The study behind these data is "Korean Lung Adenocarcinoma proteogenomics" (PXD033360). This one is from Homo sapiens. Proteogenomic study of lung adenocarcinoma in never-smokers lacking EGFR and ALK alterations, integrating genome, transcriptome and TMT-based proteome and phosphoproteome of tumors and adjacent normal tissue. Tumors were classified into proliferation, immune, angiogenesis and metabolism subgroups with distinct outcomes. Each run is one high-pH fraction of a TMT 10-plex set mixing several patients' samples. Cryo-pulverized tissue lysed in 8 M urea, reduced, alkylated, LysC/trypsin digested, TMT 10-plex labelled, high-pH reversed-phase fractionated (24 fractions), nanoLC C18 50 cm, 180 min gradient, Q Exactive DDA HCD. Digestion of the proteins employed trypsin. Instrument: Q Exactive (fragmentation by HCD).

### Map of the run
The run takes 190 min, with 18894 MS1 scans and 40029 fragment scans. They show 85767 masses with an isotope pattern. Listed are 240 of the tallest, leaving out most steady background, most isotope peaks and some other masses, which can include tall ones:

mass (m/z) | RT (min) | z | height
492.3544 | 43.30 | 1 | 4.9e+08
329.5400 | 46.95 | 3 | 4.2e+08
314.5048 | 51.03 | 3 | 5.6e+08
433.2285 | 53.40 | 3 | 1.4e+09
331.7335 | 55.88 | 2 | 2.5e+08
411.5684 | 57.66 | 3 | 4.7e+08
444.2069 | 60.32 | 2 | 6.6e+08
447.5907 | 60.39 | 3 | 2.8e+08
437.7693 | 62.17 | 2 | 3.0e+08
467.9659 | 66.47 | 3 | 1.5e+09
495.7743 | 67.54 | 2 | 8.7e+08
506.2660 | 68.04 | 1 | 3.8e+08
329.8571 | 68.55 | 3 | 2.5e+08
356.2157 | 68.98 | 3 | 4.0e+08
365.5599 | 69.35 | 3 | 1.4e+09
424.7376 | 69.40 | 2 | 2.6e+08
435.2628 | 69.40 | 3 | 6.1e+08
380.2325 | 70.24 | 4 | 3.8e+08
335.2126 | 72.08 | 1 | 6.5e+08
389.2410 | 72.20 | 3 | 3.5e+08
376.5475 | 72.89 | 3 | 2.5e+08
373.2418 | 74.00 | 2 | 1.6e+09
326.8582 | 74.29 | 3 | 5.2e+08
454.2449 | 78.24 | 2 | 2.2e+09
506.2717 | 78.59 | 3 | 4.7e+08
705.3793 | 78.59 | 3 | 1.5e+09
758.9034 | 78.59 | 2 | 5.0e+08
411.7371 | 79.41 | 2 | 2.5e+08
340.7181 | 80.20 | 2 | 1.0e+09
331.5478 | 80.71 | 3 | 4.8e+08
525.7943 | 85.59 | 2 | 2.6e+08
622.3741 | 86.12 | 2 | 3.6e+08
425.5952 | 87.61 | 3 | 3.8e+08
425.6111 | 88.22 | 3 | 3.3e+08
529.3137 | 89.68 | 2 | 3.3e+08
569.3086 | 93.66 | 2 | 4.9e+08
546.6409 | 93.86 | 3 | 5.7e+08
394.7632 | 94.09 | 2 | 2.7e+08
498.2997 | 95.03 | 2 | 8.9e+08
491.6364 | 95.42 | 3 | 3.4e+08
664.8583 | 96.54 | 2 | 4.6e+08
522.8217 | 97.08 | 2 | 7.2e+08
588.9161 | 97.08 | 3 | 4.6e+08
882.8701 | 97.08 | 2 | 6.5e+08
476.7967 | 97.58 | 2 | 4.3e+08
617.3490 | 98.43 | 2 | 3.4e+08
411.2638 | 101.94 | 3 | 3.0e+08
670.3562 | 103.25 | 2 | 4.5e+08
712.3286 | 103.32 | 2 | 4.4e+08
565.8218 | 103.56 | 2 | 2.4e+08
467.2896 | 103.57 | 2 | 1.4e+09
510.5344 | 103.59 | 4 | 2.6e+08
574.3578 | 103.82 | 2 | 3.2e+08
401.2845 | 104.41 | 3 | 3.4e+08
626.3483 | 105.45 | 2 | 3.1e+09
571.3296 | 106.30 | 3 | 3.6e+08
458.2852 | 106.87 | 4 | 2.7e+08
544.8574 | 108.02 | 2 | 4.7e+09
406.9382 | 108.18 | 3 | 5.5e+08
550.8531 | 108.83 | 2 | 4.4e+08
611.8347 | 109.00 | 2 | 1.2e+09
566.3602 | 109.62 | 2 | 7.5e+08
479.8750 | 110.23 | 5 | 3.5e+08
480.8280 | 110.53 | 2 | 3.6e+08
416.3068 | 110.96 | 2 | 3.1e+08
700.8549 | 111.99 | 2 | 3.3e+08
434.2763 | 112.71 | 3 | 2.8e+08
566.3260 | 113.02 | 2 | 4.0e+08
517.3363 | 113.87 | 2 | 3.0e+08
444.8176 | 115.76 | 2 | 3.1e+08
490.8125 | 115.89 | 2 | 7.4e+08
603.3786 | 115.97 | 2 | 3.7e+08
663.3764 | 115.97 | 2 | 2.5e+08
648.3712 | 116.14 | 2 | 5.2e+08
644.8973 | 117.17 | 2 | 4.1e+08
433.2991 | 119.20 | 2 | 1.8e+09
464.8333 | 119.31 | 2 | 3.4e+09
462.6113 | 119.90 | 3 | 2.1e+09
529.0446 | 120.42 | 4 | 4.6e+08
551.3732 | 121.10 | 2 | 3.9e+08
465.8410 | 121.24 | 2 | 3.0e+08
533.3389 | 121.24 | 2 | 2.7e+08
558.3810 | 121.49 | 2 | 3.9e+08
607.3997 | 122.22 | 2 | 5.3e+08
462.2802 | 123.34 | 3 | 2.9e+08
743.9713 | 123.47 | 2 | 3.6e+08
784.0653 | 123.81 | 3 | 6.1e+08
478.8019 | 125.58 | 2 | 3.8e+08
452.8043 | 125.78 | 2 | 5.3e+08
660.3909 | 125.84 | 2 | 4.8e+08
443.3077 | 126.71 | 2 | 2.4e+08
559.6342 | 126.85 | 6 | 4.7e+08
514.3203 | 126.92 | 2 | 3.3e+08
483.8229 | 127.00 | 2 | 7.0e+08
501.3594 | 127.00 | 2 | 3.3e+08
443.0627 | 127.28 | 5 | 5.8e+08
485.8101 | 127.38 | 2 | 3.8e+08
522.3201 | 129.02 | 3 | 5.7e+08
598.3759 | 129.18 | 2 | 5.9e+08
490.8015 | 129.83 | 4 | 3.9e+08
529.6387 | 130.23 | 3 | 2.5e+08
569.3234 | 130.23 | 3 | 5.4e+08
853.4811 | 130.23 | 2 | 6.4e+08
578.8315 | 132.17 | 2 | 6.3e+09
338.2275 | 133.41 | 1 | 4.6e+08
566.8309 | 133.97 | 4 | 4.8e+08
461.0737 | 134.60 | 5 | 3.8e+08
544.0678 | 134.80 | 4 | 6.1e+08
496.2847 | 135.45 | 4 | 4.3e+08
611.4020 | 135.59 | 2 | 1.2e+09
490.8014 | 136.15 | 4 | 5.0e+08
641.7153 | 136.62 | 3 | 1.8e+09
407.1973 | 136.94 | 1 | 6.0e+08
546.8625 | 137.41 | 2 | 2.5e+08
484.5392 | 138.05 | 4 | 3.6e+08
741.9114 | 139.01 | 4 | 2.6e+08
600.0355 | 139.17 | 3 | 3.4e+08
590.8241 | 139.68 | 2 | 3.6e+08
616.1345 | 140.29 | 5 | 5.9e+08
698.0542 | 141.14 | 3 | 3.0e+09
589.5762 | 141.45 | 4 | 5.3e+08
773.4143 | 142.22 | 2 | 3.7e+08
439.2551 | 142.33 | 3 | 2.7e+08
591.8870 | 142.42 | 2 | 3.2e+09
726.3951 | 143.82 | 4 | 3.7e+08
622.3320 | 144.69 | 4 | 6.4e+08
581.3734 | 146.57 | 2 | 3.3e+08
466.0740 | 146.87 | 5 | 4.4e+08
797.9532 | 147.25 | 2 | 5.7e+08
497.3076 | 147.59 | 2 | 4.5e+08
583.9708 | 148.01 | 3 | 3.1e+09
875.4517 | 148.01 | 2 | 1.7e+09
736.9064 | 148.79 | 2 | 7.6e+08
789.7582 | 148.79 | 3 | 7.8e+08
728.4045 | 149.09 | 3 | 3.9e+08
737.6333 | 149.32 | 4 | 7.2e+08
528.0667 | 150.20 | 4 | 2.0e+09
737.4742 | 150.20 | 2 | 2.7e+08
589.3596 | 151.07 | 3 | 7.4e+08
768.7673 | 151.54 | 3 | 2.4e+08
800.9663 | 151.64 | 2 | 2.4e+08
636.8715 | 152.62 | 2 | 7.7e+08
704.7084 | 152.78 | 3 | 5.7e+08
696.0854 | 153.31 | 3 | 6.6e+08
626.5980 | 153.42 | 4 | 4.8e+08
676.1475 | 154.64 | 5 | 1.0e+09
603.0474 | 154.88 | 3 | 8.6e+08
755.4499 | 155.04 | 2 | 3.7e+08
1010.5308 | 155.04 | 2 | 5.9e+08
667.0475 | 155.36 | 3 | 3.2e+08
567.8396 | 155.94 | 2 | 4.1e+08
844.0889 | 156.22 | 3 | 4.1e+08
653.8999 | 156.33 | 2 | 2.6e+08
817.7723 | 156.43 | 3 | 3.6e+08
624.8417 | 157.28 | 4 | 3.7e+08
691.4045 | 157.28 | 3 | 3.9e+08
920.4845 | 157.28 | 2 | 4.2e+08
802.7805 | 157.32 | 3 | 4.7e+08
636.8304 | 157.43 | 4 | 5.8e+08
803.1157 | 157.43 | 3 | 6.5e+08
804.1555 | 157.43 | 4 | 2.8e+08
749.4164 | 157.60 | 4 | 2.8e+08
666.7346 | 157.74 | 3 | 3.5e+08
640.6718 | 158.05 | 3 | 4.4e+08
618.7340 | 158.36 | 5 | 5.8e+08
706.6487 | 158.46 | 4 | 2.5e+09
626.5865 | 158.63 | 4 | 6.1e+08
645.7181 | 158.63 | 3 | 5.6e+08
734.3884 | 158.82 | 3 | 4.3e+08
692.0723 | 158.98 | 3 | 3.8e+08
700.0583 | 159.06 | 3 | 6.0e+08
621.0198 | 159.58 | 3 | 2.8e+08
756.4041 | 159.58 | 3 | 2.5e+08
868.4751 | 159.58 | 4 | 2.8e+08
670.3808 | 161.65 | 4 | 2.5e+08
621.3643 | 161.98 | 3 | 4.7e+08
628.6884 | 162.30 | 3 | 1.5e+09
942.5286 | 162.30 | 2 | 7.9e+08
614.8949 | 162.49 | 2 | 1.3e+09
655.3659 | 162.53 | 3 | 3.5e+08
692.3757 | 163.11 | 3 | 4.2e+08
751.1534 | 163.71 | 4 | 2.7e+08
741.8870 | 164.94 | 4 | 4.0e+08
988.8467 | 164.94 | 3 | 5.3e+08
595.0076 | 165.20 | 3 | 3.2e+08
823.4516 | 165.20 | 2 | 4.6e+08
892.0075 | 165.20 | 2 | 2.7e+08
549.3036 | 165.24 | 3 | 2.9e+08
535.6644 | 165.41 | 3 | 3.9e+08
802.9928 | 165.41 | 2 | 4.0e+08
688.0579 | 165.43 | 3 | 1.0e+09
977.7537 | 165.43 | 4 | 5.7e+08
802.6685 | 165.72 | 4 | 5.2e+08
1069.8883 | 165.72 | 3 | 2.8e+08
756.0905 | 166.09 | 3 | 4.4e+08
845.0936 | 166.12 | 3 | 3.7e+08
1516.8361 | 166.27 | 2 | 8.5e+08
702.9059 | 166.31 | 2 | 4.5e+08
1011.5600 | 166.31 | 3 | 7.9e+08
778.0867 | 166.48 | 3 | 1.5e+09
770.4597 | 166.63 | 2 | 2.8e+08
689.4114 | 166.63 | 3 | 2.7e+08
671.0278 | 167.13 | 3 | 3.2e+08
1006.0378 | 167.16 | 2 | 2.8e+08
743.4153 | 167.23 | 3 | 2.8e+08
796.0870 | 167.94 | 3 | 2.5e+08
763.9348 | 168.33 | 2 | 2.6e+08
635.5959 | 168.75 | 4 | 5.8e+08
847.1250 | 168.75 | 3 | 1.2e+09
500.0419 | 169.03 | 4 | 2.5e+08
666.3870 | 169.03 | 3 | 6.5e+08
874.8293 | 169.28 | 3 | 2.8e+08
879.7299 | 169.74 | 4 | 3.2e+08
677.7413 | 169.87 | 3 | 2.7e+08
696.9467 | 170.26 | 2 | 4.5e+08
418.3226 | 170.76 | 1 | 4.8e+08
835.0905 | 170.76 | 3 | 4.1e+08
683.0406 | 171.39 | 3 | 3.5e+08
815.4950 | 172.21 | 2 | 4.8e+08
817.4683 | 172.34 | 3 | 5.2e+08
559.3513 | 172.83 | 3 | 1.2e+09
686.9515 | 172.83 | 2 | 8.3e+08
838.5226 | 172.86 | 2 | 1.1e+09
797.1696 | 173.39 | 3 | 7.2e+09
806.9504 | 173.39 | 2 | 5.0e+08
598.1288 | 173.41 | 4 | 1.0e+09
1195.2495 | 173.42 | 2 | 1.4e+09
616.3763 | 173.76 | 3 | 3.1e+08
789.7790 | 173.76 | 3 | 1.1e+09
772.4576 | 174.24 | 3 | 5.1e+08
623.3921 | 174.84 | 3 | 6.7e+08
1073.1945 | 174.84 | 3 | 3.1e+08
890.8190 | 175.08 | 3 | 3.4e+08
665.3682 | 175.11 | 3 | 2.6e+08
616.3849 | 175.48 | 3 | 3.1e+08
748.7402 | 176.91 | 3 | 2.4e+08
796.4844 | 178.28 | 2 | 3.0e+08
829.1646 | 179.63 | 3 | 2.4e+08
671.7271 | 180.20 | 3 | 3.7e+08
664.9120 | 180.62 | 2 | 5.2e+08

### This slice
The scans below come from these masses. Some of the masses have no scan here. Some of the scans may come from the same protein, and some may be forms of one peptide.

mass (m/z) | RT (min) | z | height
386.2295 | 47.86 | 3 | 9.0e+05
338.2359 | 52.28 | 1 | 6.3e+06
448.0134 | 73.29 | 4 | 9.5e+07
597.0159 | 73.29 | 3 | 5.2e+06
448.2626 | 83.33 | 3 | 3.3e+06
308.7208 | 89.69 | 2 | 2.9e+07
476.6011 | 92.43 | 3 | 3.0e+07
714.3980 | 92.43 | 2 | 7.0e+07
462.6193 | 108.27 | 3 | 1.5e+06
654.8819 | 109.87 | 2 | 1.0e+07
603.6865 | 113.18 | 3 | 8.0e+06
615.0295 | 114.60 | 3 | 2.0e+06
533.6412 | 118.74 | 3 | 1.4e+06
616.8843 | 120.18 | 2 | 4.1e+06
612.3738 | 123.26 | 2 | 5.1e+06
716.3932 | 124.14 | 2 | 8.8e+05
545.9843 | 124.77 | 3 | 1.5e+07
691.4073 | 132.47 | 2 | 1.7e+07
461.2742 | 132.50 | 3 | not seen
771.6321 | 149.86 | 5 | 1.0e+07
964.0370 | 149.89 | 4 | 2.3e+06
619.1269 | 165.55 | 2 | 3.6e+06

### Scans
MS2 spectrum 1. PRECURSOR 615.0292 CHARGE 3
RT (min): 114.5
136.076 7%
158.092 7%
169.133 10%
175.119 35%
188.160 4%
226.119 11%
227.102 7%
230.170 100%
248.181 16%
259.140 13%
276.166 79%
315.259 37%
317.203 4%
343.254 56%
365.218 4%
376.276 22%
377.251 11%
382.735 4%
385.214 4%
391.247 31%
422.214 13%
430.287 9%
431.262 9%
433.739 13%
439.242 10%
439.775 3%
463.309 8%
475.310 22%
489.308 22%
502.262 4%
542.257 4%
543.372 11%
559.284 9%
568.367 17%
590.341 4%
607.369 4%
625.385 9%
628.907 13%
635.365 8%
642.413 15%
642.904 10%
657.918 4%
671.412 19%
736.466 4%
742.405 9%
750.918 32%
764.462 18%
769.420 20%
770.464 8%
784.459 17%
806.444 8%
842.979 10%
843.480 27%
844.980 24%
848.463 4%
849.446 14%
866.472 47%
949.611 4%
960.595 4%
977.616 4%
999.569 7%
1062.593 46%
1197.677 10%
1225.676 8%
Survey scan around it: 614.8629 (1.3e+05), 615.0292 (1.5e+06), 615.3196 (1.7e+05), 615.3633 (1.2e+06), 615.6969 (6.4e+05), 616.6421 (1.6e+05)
Putative peptide: [TMT6plex]-LPQGRPVPPLGPETR
Match confidence: very strong, 99%
Source protein: Ral GTPase-activating protein subunit beta (RALGAPB, Q86X10)
Matched peaks: 175.119 y1; 276.166 y2; 502.262 y4; 559.284 y5; 769.420 y7; 385.214 y7^2; 866.472 y8; 433.739 y8^2; 1062.593 y10; 750.918 y14^2; 343.254 b1; 568.367 b3; 625.385 b4; 391.247 b5^2; 439.775 b6^2; 977.616 b7; 489.308 b7^2; 642.904 b10^2; 671.412 b11^2; 784.459 b13^2; 158.092 y1-NH3; 259.140 y2-NH3; 542.257 y5-NH3; 848.463 y8-H2O; 849.446 y8-NH3; 742.405 y14-NH3^2; 764.462 b5-NH3; 382.735 b5-NH3^2; 431.262 b6-NH3^2; 315.259 a1; 949.611 a7; 226.119 int(PQ); 227.102 int(PE); 365.218 int(PPLG); 439.242 int(PQGR); 635.365 int(PQGRPV); 230.170 intact tag

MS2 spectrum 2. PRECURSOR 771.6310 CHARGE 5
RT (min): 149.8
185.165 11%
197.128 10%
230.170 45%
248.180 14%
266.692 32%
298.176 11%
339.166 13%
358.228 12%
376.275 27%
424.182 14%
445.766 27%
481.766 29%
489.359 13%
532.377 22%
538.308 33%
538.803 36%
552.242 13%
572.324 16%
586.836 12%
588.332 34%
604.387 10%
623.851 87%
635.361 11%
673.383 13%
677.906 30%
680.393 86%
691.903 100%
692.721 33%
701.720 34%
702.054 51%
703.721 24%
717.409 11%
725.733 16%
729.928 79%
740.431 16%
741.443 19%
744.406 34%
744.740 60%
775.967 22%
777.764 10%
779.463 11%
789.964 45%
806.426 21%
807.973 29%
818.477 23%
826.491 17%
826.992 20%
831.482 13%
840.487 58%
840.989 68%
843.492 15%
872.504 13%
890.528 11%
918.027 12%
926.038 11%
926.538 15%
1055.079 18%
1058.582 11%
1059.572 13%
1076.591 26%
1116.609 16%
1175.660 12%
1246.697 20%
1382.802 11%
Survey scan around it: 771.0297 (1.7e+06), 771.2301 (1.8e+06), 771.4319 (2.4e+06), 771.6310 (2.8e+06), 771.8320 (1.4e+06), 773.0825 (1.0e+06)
Putative peptide: [TMT6plex]-QGLYDRLPPLPVTP[Oxidation]GMEGAGVVIAVGEGVSDRK[TMT6plex] via the M+2 peak
Match confidence: moderate, 70%
Next best: [TMT6plex]-QGLYDRLPPLPVTPGM[Oxidation]EGAGVVIAVGEGVSDRK[TMT6plex] via the M+2 peak, very weak, 25%
Too few site-determining ions to place the modification firmly.
Source protein: Synaptic vesicle membrane protein VAT-1 homolog (VAT1, Q99536)
Matched peaks under the best match: 376.275 y1; 532.377 y2; 266.692 y2^2; 890.528 y6; 445.766 y6^2; 1076.591 y8; 538.803 y8^2; 1175.660 y9; 588.332 y9^2; 1246.697 y10; 623.851 y10^2; 680.393 y11^2; 729.928 y12^2; 779.463 y13^2; 807.973 y14^2; 843.492 y15^2; 358.228 b1; 806.426 b5; 481.766 b6^2; 538.308 b7^2; 586.836 b8^2; 635.361 b9^2; 1382.802 b10; 691.903 b10^2; 740.431 b11^2; 789.964 b12^2; 840.487 b13^2; 717.409 y4-NH3; 1059.572 y8-NH3; 673.383 b4-H2O; 1058.582 b7-NH3; 831.482 b13-H2O^2; 197.128 int(PV); 298.176 int(PVT); 230.170 intact tag; 840.989 b13^2 iso1

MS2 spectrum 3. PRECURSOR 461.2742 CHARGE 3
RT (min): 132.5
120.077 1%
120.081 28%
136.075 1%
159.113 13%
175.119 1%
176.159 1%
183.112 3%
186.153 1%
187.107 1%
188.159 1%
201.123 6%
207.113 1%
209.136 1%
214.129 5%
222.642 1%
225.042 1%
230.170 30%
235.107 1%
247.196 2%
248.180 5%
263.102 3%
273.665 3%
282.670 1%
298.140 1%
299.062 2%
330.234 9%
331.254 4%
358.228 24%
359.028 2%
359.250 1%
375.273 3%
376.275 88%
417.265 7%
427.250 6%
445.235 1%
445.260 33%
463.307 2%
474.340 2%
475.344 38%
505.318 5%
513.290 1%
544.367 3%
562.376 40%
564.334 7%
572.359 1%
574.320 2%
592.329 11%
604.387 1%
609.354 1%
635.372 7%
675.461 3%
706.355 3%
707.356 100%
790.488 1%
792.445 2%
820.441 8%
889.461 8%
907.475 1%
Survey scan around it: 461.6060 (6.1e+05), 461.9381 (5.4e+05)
Putative peptide: [TMT6plex]-QSFDLSVK[TMT6plex]
Match confidence: very strong, 99%
Source protein: Apolipoprotein B-100 (APOB, P04114)
Matched peaks: 376.275 y1; 475.344 y2; 562.376 y3; 675.461 y4; 790.488 y5; 358.228 b1; 445.260 b2; 592.329 b3; 707.356 b4; 820.441 b5; 907.475 b6; 359.250 y1-NH3; 544.367 y3-H2O; 427.250 b2-H2O; 574.320 b3-H2O; 889.461 b6-H2O; 330.234 a1; 417.265 a2; 564.334 a3; 792.445 a5; 159.113 int(SV-CO); 183.112 int(LS-H2O); 187.107 int(SV); 201.123 int(LS); 207.113 int(SF-CO); 235.107 int(SF); 263.102 int(FD); 120.081 F immonium; 230.170 intact tag

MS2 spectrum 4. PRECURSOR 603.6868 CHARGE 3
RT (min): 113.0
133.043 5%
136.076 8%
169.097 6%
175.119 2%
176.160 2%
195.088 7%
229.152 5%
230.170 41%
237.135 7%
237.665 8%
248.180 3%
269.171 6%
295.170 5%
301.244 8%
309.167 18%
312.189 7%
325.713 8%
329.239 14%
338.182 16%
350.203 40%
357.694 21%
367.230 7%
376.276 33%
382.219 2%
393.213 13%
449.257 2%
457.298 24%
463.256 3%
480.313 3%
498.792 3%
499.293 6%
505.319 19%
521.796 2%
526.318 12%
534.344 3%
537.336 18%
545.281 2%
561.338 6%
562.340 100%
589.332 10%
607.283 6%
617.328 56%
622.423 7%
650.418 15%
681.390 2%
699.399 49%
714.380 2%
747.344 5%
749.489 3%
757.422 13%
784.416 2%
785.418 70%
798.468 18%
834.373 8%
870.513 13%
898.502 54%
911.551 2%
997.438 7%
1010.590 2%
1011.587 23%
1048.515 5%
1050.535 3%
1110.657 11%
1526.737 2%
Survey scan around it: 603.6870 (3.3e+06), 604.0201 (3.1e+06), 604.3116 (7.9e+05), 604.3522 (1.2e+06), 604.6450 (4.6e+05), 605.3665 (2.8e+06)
Putative peptide: [TMT6plex]-VQC[Carbamidomethyl]PALIVHGEK[TMT6plex]
Match confidence: very strong, 99%
Source protein: Serine hydrolase BPHL (BPHL, Q86WA6)
Matched peaks: 376.276 y1; 505.319 y2; 562.340 y3; 699.399 y4; 350.203 y4^2; 798.468 y5; 911.551 y6; 329.239 b1; 457.298 b2; 617.328 b3; 714.380 b4; 785.418 b5; 898.502 b6; 1011.587 b7; 1110.657 b8; 681.390 y4-H2O; 301.244 a1; 589.332 a3; 757.422 a5; 870.513 a6; 169.097 int(PA); 195.088 int(HG); 237.135 int(VH); 133.043 C(cam) immonium; 230.170 intact tag

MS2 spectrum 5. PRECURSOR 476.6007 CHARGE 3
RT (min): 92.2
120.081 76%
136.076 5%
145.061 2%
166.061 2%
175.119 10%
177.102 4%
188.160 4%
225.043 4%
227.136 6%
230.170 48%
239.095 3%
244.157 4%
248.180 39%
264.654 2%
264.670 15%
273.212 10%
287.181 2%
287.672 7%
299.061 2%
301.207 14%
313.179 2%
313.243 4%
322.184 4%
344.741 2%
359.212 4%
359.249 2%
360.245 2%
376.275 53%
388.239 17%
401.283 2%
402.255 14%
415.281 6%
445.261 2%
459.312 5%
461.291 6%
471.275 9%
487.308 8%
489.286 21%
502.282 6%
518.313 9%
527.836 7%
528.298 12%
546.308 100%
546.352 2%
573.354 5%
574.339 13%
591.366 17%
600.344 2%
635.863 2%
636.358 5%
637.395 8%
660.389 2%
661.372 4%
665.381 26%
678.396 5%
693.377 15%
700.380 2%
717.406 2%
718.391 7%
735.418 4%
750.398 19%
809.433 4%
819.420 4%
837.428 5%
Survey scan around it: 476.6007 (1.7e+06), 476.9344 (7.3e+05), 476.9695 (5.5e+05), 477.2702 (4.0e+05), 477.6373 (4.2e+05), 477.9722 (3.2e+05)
Putative peptide: [TMT6plex]-ASTGFGSNTK[TMT6plex]
Match confidence: very strong, 99%
Source protein: Claudin-18 (CLDN18, P56856)
Matched peaks: 376.275 y1; 591.366 y3; 678.396 y4; 735.418 y5; 301.207 b1; 388.239 b2; 489.286 b3; 546.308 b4; 693.377 b5; 750.398 b6; 837.428 b7; 359.249 y1-NH3; 459.312 y2-H2O; 573.354 y3-H2O; 574.339 y3-NH3; 287.181 y3-H2O^2; 287.672 y3-NH3^2; 660.389 y4-H2O; 661.372 y4-NH3; 717.406 y5-H2O; 718.391 y5-NH3; 359.212 y5-H2O^2; 471.275 b3-H2O; 528.298 b4-H2O; 819.420 b7-H2O; 273.212 a1; 360.245 a2; 461.291 a3; 518.313 a4; 665.381 a5; 809.433 a7; 145.061 int(GS); 120.081 F immonium; 230.170 intact tag

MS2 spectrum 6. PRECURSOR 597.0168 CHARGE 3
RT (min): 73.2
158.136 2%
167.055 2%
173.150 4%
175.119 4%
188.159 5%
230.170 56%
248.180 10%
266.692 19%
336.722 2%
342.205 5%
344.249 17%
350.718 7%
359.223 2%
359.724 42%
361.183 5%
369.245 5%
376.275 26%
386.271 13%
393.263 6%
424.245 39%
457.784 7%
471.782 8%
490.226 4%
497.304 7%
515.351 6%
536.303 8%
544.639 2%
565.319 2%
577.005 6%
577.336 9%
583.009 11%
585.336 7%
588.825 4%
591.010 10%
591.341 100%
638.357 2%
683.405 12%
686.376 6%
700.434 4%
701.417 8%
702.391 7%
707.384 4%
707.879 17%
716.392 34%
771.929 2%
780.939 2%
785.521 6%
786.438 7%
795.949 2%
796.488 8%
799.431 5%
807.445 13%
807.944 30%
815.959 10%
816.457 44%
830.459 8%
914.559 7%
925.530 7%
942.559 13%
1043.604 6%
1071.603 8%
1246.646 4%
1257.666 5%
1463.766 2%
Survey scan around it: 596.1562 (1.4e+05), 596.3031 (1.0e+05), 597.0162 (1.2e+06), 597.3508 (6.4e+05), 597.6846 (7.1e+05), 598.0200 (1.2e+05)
Putative peptide: [TMT6plex]-RQVSIEEGERK[TMT6plex]
Match confidence: very strong, 99%
Source protein: Ras-related protein Rab-6A (RAB6A, P20340) (or a close relative)
Matched peaks: 376.275 y1; 266.692 y2^2; 359.724 y4^2; 424.245 y5^2; 588.825 y8^2; 638.357 y9^2; 702.391 y10^2; 386.271 b1; 700.434 b4; 350.718 b4^2; 942.559 b6; 471.782 b6^2; 1071.603 b7; 536.303 b7^2; 1257.666 b9; 707.384 b10^2; 515.351 y2-NH3; 701.417 y4-NH3; 830.459 y5-NH3; 497.304 b2-NH3; 683.405 b4-NH3; 342.205 b4-NH3^2; 796.488 b5-NH3; 925.530 b6-NH3; 914.559 a6; 1043.604 a7; 591.010 prec-H2O^3; 591.341 prec-NH3^3; 230.170 intact tag

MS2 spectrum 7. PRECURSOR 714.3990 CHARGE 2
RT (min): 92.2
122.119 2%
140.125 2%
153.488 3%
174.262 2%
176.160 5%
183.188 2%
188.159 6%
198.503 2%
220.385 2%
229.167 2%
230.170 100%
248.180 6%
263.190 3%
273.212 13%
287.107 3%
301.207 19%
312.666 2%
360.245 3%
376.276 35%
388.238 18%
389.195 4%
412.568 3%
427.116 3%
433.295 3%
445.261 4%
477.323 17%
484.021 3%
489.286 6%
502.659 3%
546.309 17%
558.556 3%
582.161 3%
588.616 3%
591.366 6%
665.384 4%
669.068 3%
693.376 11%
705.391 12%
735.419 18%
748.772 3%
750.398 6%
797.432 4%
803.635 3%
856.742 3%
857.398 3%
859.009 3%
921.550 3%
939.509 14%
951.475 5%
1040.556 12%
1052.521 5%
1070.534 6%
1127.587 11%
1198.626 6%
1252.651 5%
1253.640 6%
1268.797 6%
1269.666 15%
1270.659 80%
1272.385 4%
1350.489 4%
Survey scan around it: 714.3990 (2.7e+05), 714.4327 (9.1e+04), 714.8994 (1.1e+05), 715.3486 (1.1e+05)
Same neutral mass as scan 5, at another charge and at about the same time. Recurring here: scan 5's b2, b3, b4, b5, b6, y1, y3 and y5.
Putative peptide: [TMT6plex]-ASTGFGSNTK[TMT6plex]
Match confidence: very strong, 99%
Source protein: Claudin-18 (CLDN18, P56856)
Matched peaks: 376.276 y1; 477.323 y2; 591.366 y3; 735.419 y5; 939.509 y7; 1040.556 y8; 1127.587 y9; 301.207 b1; 388.238 b2; 489.286 b3; 546.309 b4; 693.376 b5; 750.398 b6; 951.475 b8; 1052.521 b9; 273.212 a1; 360.245 a2; 665.384 a5; 705.391 prec-H2O^2; 230.170 intact tag

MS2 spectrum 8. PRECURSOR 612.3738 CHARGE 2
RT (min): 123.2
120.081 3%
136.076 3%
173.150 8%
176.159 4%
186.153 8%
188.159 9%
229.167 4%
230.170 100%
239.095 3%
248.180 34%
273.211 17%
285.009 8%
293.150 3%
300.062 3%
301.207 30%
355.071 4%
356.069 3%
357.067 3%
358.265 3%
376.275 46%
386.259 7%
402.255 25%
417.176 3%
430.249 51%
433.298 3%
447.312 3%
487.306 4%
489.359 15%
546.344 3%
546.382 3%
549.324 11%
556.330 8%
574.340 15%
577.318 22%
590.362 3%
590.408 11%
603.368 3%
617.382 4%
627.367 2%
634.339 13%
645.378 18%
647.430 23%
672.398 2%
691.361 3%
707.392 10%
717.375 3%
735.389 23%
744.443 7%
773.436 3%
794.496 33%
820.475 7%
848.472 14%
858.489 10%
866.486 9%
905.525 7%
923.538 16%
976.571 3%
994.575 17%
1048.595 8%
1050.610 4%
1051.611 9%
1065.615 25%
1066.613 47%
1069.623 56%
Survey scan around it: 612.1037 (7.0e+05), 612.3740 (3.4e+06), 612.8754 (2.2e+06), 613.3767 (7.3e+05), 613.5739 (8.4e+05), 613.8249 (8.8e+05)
Putative peptide: [TMT6plex]-AEFGTLK[TMT6plex]
Match confidence: very strong, 99%
Source protein: THO complex subunit 4 (ALYREF, Q86V81)
Matched peaks: 376.275 y1; 489.359 y2; 590.408 y3; 647.430 y4; 794.496 y5; 923.538 y6; 301.207 b1; 430.249 b2; 577.318 b3; 634.339 b4; 735.389 b5; 848.472 b6; 358.265 y1-H2O; 905.525 y6-H2O; 717.375 b5-H2O; 273.211 a1; 402.255 a2; 549.324 a3; 707.392 a5; 820.475 a6; 603.368 prec-H2O^2; 120.081 F immonium; 230.170 intact tag

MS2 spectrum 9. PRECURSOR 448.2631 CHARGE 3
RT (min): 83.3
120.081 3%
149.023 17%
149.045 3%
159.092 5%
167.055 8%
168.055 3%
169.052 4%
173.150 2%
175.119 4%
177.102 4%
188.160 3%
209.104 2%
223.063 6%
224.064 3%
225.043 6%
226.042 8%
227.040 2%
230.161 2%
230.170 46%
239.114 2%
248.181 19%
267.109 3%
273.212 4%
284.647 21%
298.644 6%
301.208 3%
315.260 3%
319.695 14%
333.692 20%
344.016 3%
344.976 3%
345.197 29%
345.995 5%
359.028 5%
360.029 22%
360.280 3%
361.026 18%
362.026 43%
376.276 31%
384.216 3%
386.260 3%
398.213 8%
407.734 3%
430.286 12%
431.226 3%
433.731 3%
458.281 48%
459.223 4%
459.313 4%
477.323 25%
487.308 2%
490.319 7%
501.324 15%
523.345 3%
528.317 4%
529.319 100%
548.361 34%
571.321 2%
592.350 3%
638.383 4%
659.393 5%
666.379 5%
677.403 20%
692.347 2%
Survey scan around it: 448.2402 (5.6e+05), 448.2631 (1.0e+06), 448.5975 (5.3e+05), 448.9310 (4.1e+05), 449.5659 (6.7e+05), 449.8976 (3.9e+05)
Putative peptide: [TMT6plex]-DLAHEATK[TMT6plex]
Match confidence: very strong, 99%
Source protein: Laminin subunit alpha-2 (LAMA2, P24043)
Matched peaks: 376.276 y1; 477.323 y2; 548.361 y3; 677.403 y4; 407.734 y5^2; 345.197 b1; 458.281 b2; 529.319 b3; 666.379 b4; 333.692 b4^2; 398.213 b5^2; 433.731 b6^2; 459.313 y2-H2O; 230.161 y2-H2O^2; 659.393 y4-H2O; 430.286 a2; 501.324 a3; 638.383 a4; 209.104 int(AH); 239.114 int(HE-CO); 267.109 int(HE); 230.170 intact tag

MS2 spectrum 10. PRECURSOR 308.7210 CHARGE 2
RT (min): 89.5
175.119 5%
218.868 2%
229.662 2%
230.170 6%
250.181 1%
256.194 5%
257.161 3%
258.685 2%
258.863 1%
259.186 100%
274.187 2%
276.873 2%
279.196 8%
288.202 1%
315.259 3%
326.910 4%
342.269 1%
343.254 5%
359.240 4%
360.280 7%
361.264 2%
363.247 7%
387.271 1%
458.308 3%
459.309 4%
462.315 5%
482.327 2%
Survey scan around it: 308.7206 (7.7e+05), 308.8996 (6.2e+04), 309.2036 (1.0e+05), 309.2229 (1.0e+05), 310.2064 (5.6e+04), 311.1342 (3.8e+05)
Putative peptide: unassigned

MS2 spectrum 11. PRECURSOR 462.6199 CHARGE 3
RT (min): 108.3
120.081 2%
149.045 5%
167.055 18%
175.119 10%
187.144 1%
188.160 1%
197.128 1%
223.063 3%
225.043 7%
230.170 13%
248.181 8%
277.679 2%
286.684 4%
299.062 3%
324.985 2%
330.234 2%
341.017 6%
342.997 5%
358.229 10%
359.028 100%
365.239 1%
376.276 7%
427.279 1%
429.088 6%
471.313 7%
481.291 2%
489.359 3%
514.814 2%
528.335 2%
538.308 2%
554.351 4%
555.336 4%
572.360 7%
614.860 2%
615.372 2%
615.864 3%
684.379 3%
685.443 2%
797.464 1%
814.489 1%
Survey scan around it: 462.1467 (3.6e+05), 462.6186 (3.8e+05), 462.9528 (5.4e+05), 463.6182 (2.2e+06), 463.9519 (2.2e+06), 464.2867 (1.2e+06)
Putative peptide: [TMT6plex]-QLTLEQLRR
Match confidence: very strong, 99%
Source protein: Coiled-coil domain-containing protein 6 (CCDC6, Q16204)
Matched peaks: 175.119 y1; 286.684 y4^2; 514.814 y8^2; 358.229 b1; 471.313 b2; 572.360 b3; 685.443 b4; 814.489 b5; 427.279 y3-NH3; 684.379 y5-NH3; 554.351 b3-H2O; 555.336 b3-NH3; 797.464 b5-NH3; 330.234 a1; 230.170 intact tag

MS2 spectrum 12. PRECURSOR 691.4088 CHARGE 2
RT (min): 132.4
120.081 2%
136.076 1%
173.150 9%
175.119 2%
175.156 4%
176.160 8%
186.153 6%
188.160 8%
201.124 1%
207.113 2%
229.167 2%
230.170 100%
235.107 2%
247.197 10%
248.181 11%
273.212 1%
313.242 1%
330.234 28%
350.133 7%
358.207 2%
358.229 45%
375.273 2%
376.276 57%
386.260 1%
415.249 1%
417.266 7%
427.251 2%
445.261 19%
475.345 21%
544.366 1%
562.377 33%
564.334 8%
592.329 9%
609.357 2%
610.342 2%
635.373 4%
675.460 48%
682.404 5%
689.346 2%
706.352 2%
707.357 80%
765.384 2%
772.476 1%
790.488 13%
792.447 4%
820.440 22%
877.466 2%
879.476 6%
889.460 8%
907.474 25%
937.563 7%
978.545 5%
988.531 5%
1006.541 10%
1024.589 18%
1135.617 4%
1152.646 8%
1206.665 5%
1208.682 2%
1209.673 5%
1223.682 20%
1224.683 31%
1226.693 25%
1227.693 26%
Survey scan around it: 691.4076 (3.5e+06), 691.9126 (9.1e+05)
Same neutral mass as scan 3, in a different charge state and at about the same time. Shared peaks include scan 3's b4, b5, b6, y1, y2, y3, y4 and y5.
Putative peptide: [TMT6plex]-QSFDLSVK[TMT6plex]
Match confidence: very strong, 99%
Source protein: Apolipoprotein B-100 (APOB, P04114)
Matched peaks: 376.276 y1; 475.345 y2; 562.377 y3; 675.460 y4; 790.488 y5; 937.563 y6; 1024.589 y7; 358.229 b1; 445.261 b2; 592.329 b3; 707.357 b4; 820.440 b5; 907.474 b6; 1006.541 b7; 544.366 y3-H2O; 772.476 y5-H2O; 427.251 b2-H2O; 689.346 b4-H2O; 889.460 b6-H2O; 988.531 b7-H2O; 330.234 a1; 417.266 a2; 564.334 a3; 792.447 a5; 879.476 a6; 978.545 a7; 682.404 prec-H2O^2; 201.124 int(LS); 207.113 int(SF-CO); 235.107 int(SF); 350.133 int(SFD); 120.081 F immonium; 230.170 intact tag

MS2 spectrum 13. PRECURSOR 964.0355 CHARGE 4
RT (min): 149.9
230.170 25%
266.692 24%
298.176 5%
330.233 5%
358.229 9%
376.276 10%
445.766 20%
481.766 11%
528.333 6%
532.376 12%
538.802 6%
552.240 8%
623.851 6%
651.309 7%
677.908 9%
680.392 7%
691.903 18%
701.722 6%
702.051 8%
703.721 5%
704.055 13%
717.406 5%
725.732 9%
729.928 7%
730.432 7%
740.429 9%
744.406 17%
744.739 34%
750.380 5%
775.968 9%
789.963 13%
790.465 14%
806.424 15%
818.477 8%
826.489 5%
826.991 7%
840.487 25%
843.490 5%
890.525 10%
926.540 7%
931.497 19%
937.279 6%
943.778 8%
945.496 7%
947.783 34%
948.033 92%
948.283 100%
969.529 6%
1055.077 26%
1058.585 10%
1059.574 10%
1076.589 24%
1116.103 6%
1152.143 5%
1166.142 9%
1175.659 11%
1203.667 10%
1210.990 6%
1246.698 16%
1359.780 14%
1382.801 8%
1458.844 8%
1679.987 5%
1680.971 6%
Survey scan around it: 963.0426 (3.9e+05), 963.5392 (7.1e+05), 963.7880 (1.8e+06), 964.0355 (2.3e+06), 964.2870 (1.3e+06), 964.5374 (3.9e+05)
Putative peptide: [TMT6plex]-QGLYDRLPPLPVTP[Oxidation]GMEGAGVVIAVGEGVSDRK[TMT6plex] via the M+1 peak
Match confidence: moderate, 70%
Next best: [TMT6plex]-QGLYDRLPPLPVTPGM[Oxidation]EGAGVVIAVGEGVSDRK[TMT6plex] via the M+1 peak, very weak, 25%
Too few site-determining ions to place the modification firmly.
Source protein: Synaptic vesicle membrane protein VAT-1 homolog (VAT1, Q99536)
Matched peaks under the best match: 376.276 y1; 532.376 y2; 266.692 y2^2; 890.525 y6; 445.766 y6^2; 1076.589 y8; 538.802 y8^2; 1175.659 y9; 1246.698 y10; 623.851 y10^2; 1359.780 y11; 680.392 y11^2; 1458.844 y12; 729.928 y12^2; 843.490 y15^2; 358.229 b1; 528.333 b3; 806.424 b5; 481.766 b6^2; 1382.801 b10; 691.903 b10^2; 740.429 b11^2; 789.963 b12^2; 840.487 b13^2; 717.406 y4-NH3; 945.496 b6-NH3; 1058.585 b7-NH3; 330.233 a1; 298.176 int(PVT); 230.170 intact tag; 730.432 y12^2 iso1; 790.465 b12^2 iso1

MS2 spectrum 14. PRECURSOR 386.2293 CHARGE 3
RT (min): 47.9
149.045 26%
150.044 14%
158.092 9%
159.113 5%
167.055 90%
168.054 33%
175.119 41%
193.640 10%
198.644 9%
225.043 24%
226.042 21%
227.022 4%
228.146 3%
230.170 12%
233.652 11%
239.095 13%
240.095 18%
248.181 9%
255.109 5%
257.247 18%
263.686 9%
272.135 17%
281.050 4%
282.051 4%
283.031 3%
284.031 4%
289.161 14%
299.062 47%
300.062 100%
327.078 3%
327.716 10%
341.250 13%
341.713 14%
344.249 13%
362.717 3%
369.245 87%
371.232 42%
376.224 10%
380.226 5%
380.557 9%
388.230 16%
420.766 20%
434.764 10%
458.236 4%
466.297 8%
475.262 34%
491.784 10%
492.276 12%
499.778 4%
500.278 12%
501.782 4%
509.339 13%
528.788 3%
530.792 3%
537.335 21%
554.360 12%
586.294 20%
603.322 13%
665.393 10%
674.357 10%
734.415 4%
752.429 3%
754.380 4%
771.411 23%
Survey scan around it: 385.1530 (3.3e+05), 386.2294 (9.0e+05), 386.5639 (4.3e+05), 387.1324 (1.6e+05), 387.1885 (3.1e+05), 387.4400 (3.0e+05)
Putative peptide: [TMT6plex]-RPAQSVNR
Match confidence: very strong, 99%
Source protein: THO complex subunit 4 (ALYREF, Q86V81)
Matched peaks: 175.119 y1; 289.161 y2; 388.230 y3; 475.262 y4; 603.322 y5; 674.357 y6; 771.411 y7; 193.640 b1^2; 554.360 b3; 341.713 b4^2; 434.764 b6^2; 491.784 b7^2; 158.092 y1-NH3; 272.135 y2-NH3; 458.236 y4-NH3; 586.294 y5-NH3; 754.380 y7-NH3; 466.297 b2-NH3; 233.652 b2-NH3^2; 537.335 b3-NH3; 665.393 b4-NH3; 752.429 b5-NH3; 376.224 b5-H2O^2; 380.226 prec-H2O^3; 380.557 prec-NH3^3; 230.170 intact tag

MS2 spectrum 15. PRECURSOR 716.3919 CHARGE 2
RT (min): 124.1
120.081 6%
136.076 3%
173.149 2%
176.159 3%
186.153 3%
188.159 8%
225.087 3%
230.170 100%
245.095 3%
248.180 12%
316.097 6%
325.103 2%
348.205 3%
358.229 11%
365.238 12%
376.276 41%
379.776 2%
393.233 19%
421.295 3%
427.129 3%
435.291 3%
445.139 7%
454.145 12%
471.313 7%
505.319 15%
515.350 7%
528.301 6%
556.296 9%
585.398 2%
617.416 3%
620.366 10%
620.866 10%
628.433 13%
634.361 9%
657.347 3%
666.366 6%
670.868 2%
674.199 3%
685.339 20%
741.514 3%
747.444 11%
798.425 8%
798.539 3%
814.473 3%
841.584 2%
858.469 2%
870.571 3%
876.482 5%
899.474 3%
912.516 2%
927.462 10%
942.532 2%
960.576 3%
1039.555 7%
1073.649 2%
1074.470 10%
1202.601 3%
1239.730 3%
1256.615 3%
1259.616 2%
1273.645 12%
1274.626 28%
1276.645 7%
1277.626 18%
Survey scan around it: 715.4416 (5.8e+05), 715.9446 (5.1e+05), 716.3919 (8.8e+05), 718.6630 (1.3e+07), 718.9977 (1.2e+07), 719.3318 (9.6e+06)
Putative peptide: [TMT6plex]-YYELEEK[TMT6plex]
Match confidence: very strong, 99%
Source protein: Apolipoprotein B-100 (APOB, P04114)
Matched peaks: 376.276 y1; 505.319 y2; 634.361 y3; 747.444 y4; 876.482 y5; 1039.555 y6; 393.233 b1; 556.296 b2; 685.339 b3; 798.425 b4; 927.462 b5; 858.469 y5-H2O; 365.238 a1; 528.301 a2; 657.347 a3; 899.474 a5; 136.076 Y immonium; 230.170 intact tag

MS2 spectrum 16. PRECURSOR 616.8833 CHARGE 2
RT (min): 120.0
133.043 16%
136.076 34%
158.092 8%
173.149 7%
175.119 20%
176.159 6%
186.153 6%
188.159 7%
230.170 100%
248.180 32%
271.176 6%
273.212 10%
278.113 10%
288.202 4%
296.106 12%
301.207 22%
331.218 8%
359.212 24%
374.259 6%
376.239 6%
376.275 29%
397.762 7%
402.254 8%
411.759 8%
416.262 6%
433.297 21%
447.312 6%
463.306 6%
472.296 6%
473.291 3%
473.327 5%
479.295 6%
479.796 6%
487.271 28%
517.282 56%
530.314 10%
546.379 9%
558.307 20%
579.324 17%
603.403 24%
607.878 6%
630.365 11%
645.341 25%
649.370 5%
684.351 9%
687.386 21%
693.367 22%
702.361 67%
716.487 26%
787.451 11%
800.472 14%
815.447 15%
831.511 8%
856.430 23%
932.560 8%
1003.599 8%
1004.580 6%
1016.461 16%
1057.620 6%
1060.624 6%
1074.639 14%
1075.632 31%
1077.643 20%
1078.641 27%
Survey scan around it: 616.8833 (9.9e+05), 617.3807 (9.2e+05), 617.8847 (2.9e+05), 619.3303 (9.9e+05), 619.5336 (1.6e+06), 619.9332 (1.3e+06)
Putative peptide: [TMT6plex]-ATDLGLGK[TMT6plex]
Match confidence: very strong, 99%
Source protein: Proton-coupled zinc antiporter SLC30A9, mitochondrial (SLC30A9, Q6PML9)
Matched peaks: 376.275 y1; 433.297 y2; 546.379 y3; 603.403 y4; 716.487 y5; 831.511 y6; 416.262 y6^2; 932.560 y7; 301.207 b1; 402.254 b2; 517.282 b3; 630.365 b4; 687.386 b5; 800.472 b6; 273.212 a1; 374.259 a2; 607.878 prec-H2O^2; 230.170 intact tag

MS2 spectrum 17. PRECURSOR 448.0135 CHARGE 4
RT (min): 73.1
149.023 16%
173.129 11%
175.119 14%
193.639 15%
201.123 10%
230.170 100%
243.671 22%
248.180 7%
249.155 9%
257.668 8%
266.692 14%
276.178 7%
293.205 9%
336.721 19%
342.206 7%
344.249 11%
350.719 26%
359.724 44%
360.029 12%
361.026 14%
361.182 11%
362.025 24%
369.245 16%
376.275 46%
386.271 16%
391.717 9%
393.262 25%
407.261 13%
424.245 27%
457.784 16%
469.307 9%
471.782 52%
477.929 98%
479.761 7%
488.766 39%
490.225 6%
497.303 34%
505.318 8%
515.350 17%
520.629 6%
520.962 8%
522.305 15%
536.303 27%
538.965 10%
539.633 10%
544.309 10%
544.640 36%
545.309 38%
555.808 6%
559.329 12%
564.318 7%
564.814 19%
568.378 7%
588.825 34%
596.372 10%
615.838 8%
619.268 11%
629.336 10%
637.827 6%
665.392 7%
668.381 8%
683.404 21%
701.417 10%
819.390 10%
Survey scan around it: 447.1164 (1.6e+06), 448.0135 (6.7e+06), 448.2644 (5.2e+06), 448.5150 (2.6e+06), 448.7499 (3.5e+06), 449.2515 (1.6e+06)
The same neutral mass as scan 6, in a different charge state and at about the same time. The peaks in common include scan 6's b4^2, b6^2, b7^2, y1, y2^2, y4^2, y5^2 and y8^2.
Putative peptide: [TMT6plex]-RQVSIEEGERK[TMT6plex]
Match confidence: very strong, 99%
Source protein: Ras-related protein Rab-6A (RAB6A, P20340) (or a close relative)
Matched peaks: 376.275 y1; 266.692 y2^2; 359.724 y4^2; 424.245 y5^2; 488.766 y6^2; 545.309 y7^2; 588.825 y8^2; 386.271 b1; 193.639 b1^2; 257.668 b2^2; 350.719 b4^2; 407.261 b5^2; 471.782 b6^2; 536.303 b7^2; 564.814 b8^2; 629.336 b9^2; 515.350 y2-NH3; 701.417 y4-NH3; 479.761 y6-H2O^2; 497.303 b2-NH3; 249.155 b2-NH3^2; 596.372 b3-NH3; 683.404 b4-NH3; 342.206 b4-NH3^2; 555.808 b8-H2O^2; 173.129 int(SI-CO); 201.123 int(SI); 230.170 intact tag

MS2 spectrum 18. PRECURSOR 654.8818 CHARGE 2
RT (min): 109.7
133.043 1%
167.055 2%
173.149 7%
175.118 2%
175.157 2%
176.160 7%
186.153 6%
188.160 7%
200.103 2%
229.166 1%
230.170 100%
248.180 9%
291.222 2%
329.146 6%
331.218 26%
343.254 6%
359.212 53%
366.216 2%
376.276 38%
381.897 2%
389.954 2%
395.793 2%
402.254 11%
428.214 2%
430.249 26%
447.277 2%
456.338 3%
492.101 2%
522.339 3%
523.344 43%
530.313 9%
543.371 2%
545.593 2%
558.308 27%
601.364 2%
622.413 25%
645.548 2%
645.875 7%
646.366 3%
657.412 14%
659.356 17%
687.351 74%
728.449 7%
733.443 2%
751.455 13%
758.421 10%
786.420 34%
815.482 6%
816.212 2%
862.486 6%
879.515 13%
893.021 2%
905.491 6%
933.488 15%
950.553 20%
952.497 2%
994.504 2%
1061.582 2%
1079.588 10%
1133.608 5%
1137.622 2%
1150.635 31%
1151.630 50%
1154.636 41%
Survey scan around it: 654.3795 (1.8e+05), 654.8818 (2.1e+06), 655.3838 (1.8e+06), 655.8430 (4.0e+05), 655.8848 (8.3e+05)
Putative peptide: [TMT6plex]-EAQEVFK[TMT6plex]
Match confidence: very strong, 99%
Source protein: Apolipoprotein B-100 (APOB, P04114)
Matched peaks: 376.276 y1; 523.344 y2; 622.413 y3; 751.455 y4; 879.515 y5; 950.553 y6; 359.212 b1; 430.249 b2; 558.308 b3; 687.351 b4; 786.420 b5; 933.488 b6; 733.443 y4-H2O; 862.486 y5-NH3; 331.218 a1; 402.254 a2; 530.313 a3; 659.356 a4; 758.421 a5; 905.491 a6; 645.875 prec-H2O^2; 646.366 prec-NH3^2; 200.103 int(AQ); 329.146 int(AQE); 428.214 int(AQEV); 230.170 intact tag

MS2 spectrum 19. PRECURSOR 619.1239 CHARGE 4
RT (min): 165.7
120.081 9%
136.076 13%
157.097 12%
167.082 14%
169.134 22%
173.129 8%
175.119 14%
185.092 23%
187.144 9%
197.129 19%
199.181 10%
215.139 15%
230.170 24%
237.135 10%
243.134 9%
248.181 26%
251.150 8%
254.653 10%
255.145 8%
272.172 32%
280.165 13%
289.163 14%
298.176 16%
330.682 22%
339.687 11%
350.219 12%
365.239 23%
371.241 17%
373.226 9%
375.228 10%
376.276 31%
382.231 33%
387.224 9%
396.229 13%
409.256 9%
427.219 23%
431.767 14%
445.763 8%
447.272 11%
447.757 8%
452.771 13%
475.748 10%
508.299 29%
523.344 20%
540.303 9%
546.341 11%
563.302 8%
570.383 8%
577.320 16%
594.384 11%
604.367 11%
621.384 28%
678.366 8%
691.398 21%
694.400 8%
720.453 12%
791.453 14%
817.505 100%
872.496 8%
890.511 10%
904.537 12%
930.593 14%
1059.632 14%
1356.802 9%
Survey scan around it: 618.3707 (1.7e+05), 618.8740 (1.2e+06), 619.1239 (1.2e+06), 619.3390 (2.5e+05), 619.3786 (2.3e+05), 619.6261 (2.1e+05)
Putative peptide: [TMT6plex]-VPSYTLILPSLELPVLHVPR via the M+1 peak
Match confidence: very strong, 99%
Source protein: Apolipoprotein B-100 (APOB, P04114)
Matched peaks: 175.119 y1; 272.172 y2; 371.241 y3; 508.299 y4; 254.653 y4^2; 621.384 y5; 720.453 y6; 817.505 y7; 409.256 y7^2; 930.593 y8; 1059.632 y9; 1356.802 y12; 890.511 b6; 255.145 y2-NH3; 280.165 int(LPS-H2O); 298.176 int(LPS); 350.219 int(VLH); 427.219 int(PSLE); 447.272 int(PVLH); 540.303 int(PSLEL); 546.341 int(PVLHV); 136.076 Y immonium; 230.170 intact tag

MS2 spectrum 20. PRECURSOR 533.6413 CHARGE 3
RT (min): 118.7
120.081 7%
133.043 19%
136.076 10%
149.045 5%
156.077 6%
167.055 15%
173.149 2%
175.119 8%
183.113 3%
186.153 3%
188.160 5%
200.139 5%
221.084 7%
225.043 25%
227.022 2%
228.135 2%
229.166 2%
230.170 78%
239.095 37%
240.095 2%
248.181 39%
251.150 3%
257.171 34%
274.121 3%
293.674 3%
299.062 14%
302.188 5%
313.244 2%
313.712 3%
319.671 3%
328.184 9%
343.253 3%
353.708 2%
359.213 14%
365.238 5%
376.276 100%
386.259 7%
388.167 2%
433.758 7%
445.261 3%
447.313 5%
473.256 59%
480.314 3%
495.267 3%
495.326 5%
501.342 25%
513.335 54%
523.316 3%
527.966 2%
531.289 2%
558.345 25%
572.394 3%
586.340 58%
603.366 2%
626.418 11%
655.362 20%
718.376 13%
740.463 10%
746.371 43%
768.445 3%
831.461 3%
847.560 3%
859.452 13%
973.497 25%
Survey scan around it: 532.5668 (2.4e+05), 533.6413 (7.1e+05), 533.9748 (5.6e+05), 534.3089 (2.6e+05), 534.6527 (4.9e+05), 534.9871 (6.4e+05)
Putative peptide: [TMT6plex]-ENLC[Carbamidomethyl]LNLHK[TMT6plex]
Match confidence: very strong, 99%
Source protein: Apolipoprotein B-100 (APOB, P04114)
Matched peaks: 376.276 y1; 513.335 y2; 257.171 y2^2; 626.418 y3; 313.712 y3^2; 740.463 y4; 359.213 b1; 473.256 b2; 586.340 b3; 746.371 b4; 859.452 b5; 973.497 b6; 495.326 y2-H2O; 445.261 a2; 558.345 a3; 718.376 a4; 831.461 a5; 527.966 prec-NH3^3; 200.139 int(NL-CO); 228.135 int(NL); 251.150 int(LH); 274.121 int(LC[Carbamidomethyl]); 388.167 int(NLC[Carbamidomethyl]); 133.043 C(cam) immonium; 230.170 intact tag

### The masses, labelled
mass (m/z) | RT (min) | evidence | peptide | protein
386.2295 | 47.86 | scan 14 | [TMT6plex]-RPAQSVNR | ALYREF
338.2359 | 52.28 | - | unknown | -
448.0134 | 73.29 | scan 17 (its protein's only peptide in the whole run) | [TMT6plex]-RQVSIEEGERK[TMT6plex] | RAB6A (or a close relative) (rests on one peptide)
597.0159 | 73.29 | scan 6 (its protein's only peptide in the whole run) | [TMT6plex]-RQVSIEEGERK[TMT6plex] | RAB6A (or a close relative) (rests on one peptide)
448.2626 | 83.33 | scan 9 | [TMT6plex]-DLAHEATK[TMT6plex] | LAMA2
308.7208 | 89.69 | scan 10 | unknown | -
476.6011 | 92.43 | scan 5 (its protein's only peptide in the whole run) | [TMT6plex]-ASTGFGSNTK[TMT6plex] | CLDN18 (rests on one peptide)
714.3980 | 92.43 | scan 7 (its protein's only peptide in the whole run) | [TMT6plex]-ASTGFGSNTK[TMT6plex] | CLDN18 (rests on one peptide)
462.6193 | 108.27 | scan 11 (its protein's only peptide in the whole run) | [TMT6plex]-QLTLEQLRR | CCDC6 (rests on one peptide)
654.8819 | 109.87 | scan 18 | [TMT6plex]-EAQEVFK[TMT6plex] | APOB
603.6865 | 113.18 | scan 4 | [TMT6plex]-VQC[Carbamidomethyl]PALIVHGEK[TMT6plex] | BPHL
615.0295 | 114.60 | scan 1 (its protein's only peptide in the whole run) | [TMT6plex]-LPQGRPVPPLGPETR | RALGAPB (rests on one peptide)
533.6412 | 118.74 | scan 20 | [TMT6plex]-ENLC[Carbamidomethyl]LNLHK[TMT6plex] | APOB
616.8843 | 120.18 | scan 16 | [TMT6plex]-ATDLGLGK[TMT6plex] | SLC30A9
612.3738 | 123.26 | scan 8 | [TMT6plex]-AEFGTLK[TMT6plex] | ALYREF
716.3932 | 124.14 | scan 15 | [TMT6plex]-YYELEEK[TMT6plex] | APOB
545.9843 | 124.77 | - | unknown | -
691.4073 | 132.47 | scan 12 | [TMT6plex]-QSFDLSVK[TMT6plex] | APOB
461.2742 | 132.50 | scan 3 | [TMT6plex]-QSFDLSVK[TMT6plex] | APOB
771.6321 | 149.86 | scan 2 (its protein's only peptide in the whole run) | [TMT6plex]-QGLYDRLPPLPVTP[Oxidation]GMEGAGVVIAVGEGVSDRK[TMT6plex] via the M+2 peak (site uncertain) | VAT1 (rests on one peptide)
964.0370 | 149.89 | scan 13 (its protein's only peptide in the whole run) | [TMT6plex]-QGLYDRLPPLPVTP[Oxidation]GMEGAGVVIAVGEGVSDRK[TMT6plex] via the M+1 peak (site uncertain) | VAT1 (rests on one peptide)
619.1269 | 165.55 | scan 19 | [TMT6plex]-VPSYTLILPSLELPVLHVPR via the M+1 peak | APOB

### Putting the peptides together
- Scans 3, 12, 15, 18, 19 and 20: 5 peptides of Apolipoprotein B-100 (APOB, P04114). These scans cover residues 3167-3174, 3292-3311, 4279-4285, 4350-4358 and 4400-4406 of its 4563 residues.
- Scans 8 and 14: 2 peptides of THO complex subunit 4 (ALYREF, Q86V81). These scans cover residues 127-133 and 190-197 of its 257 residues.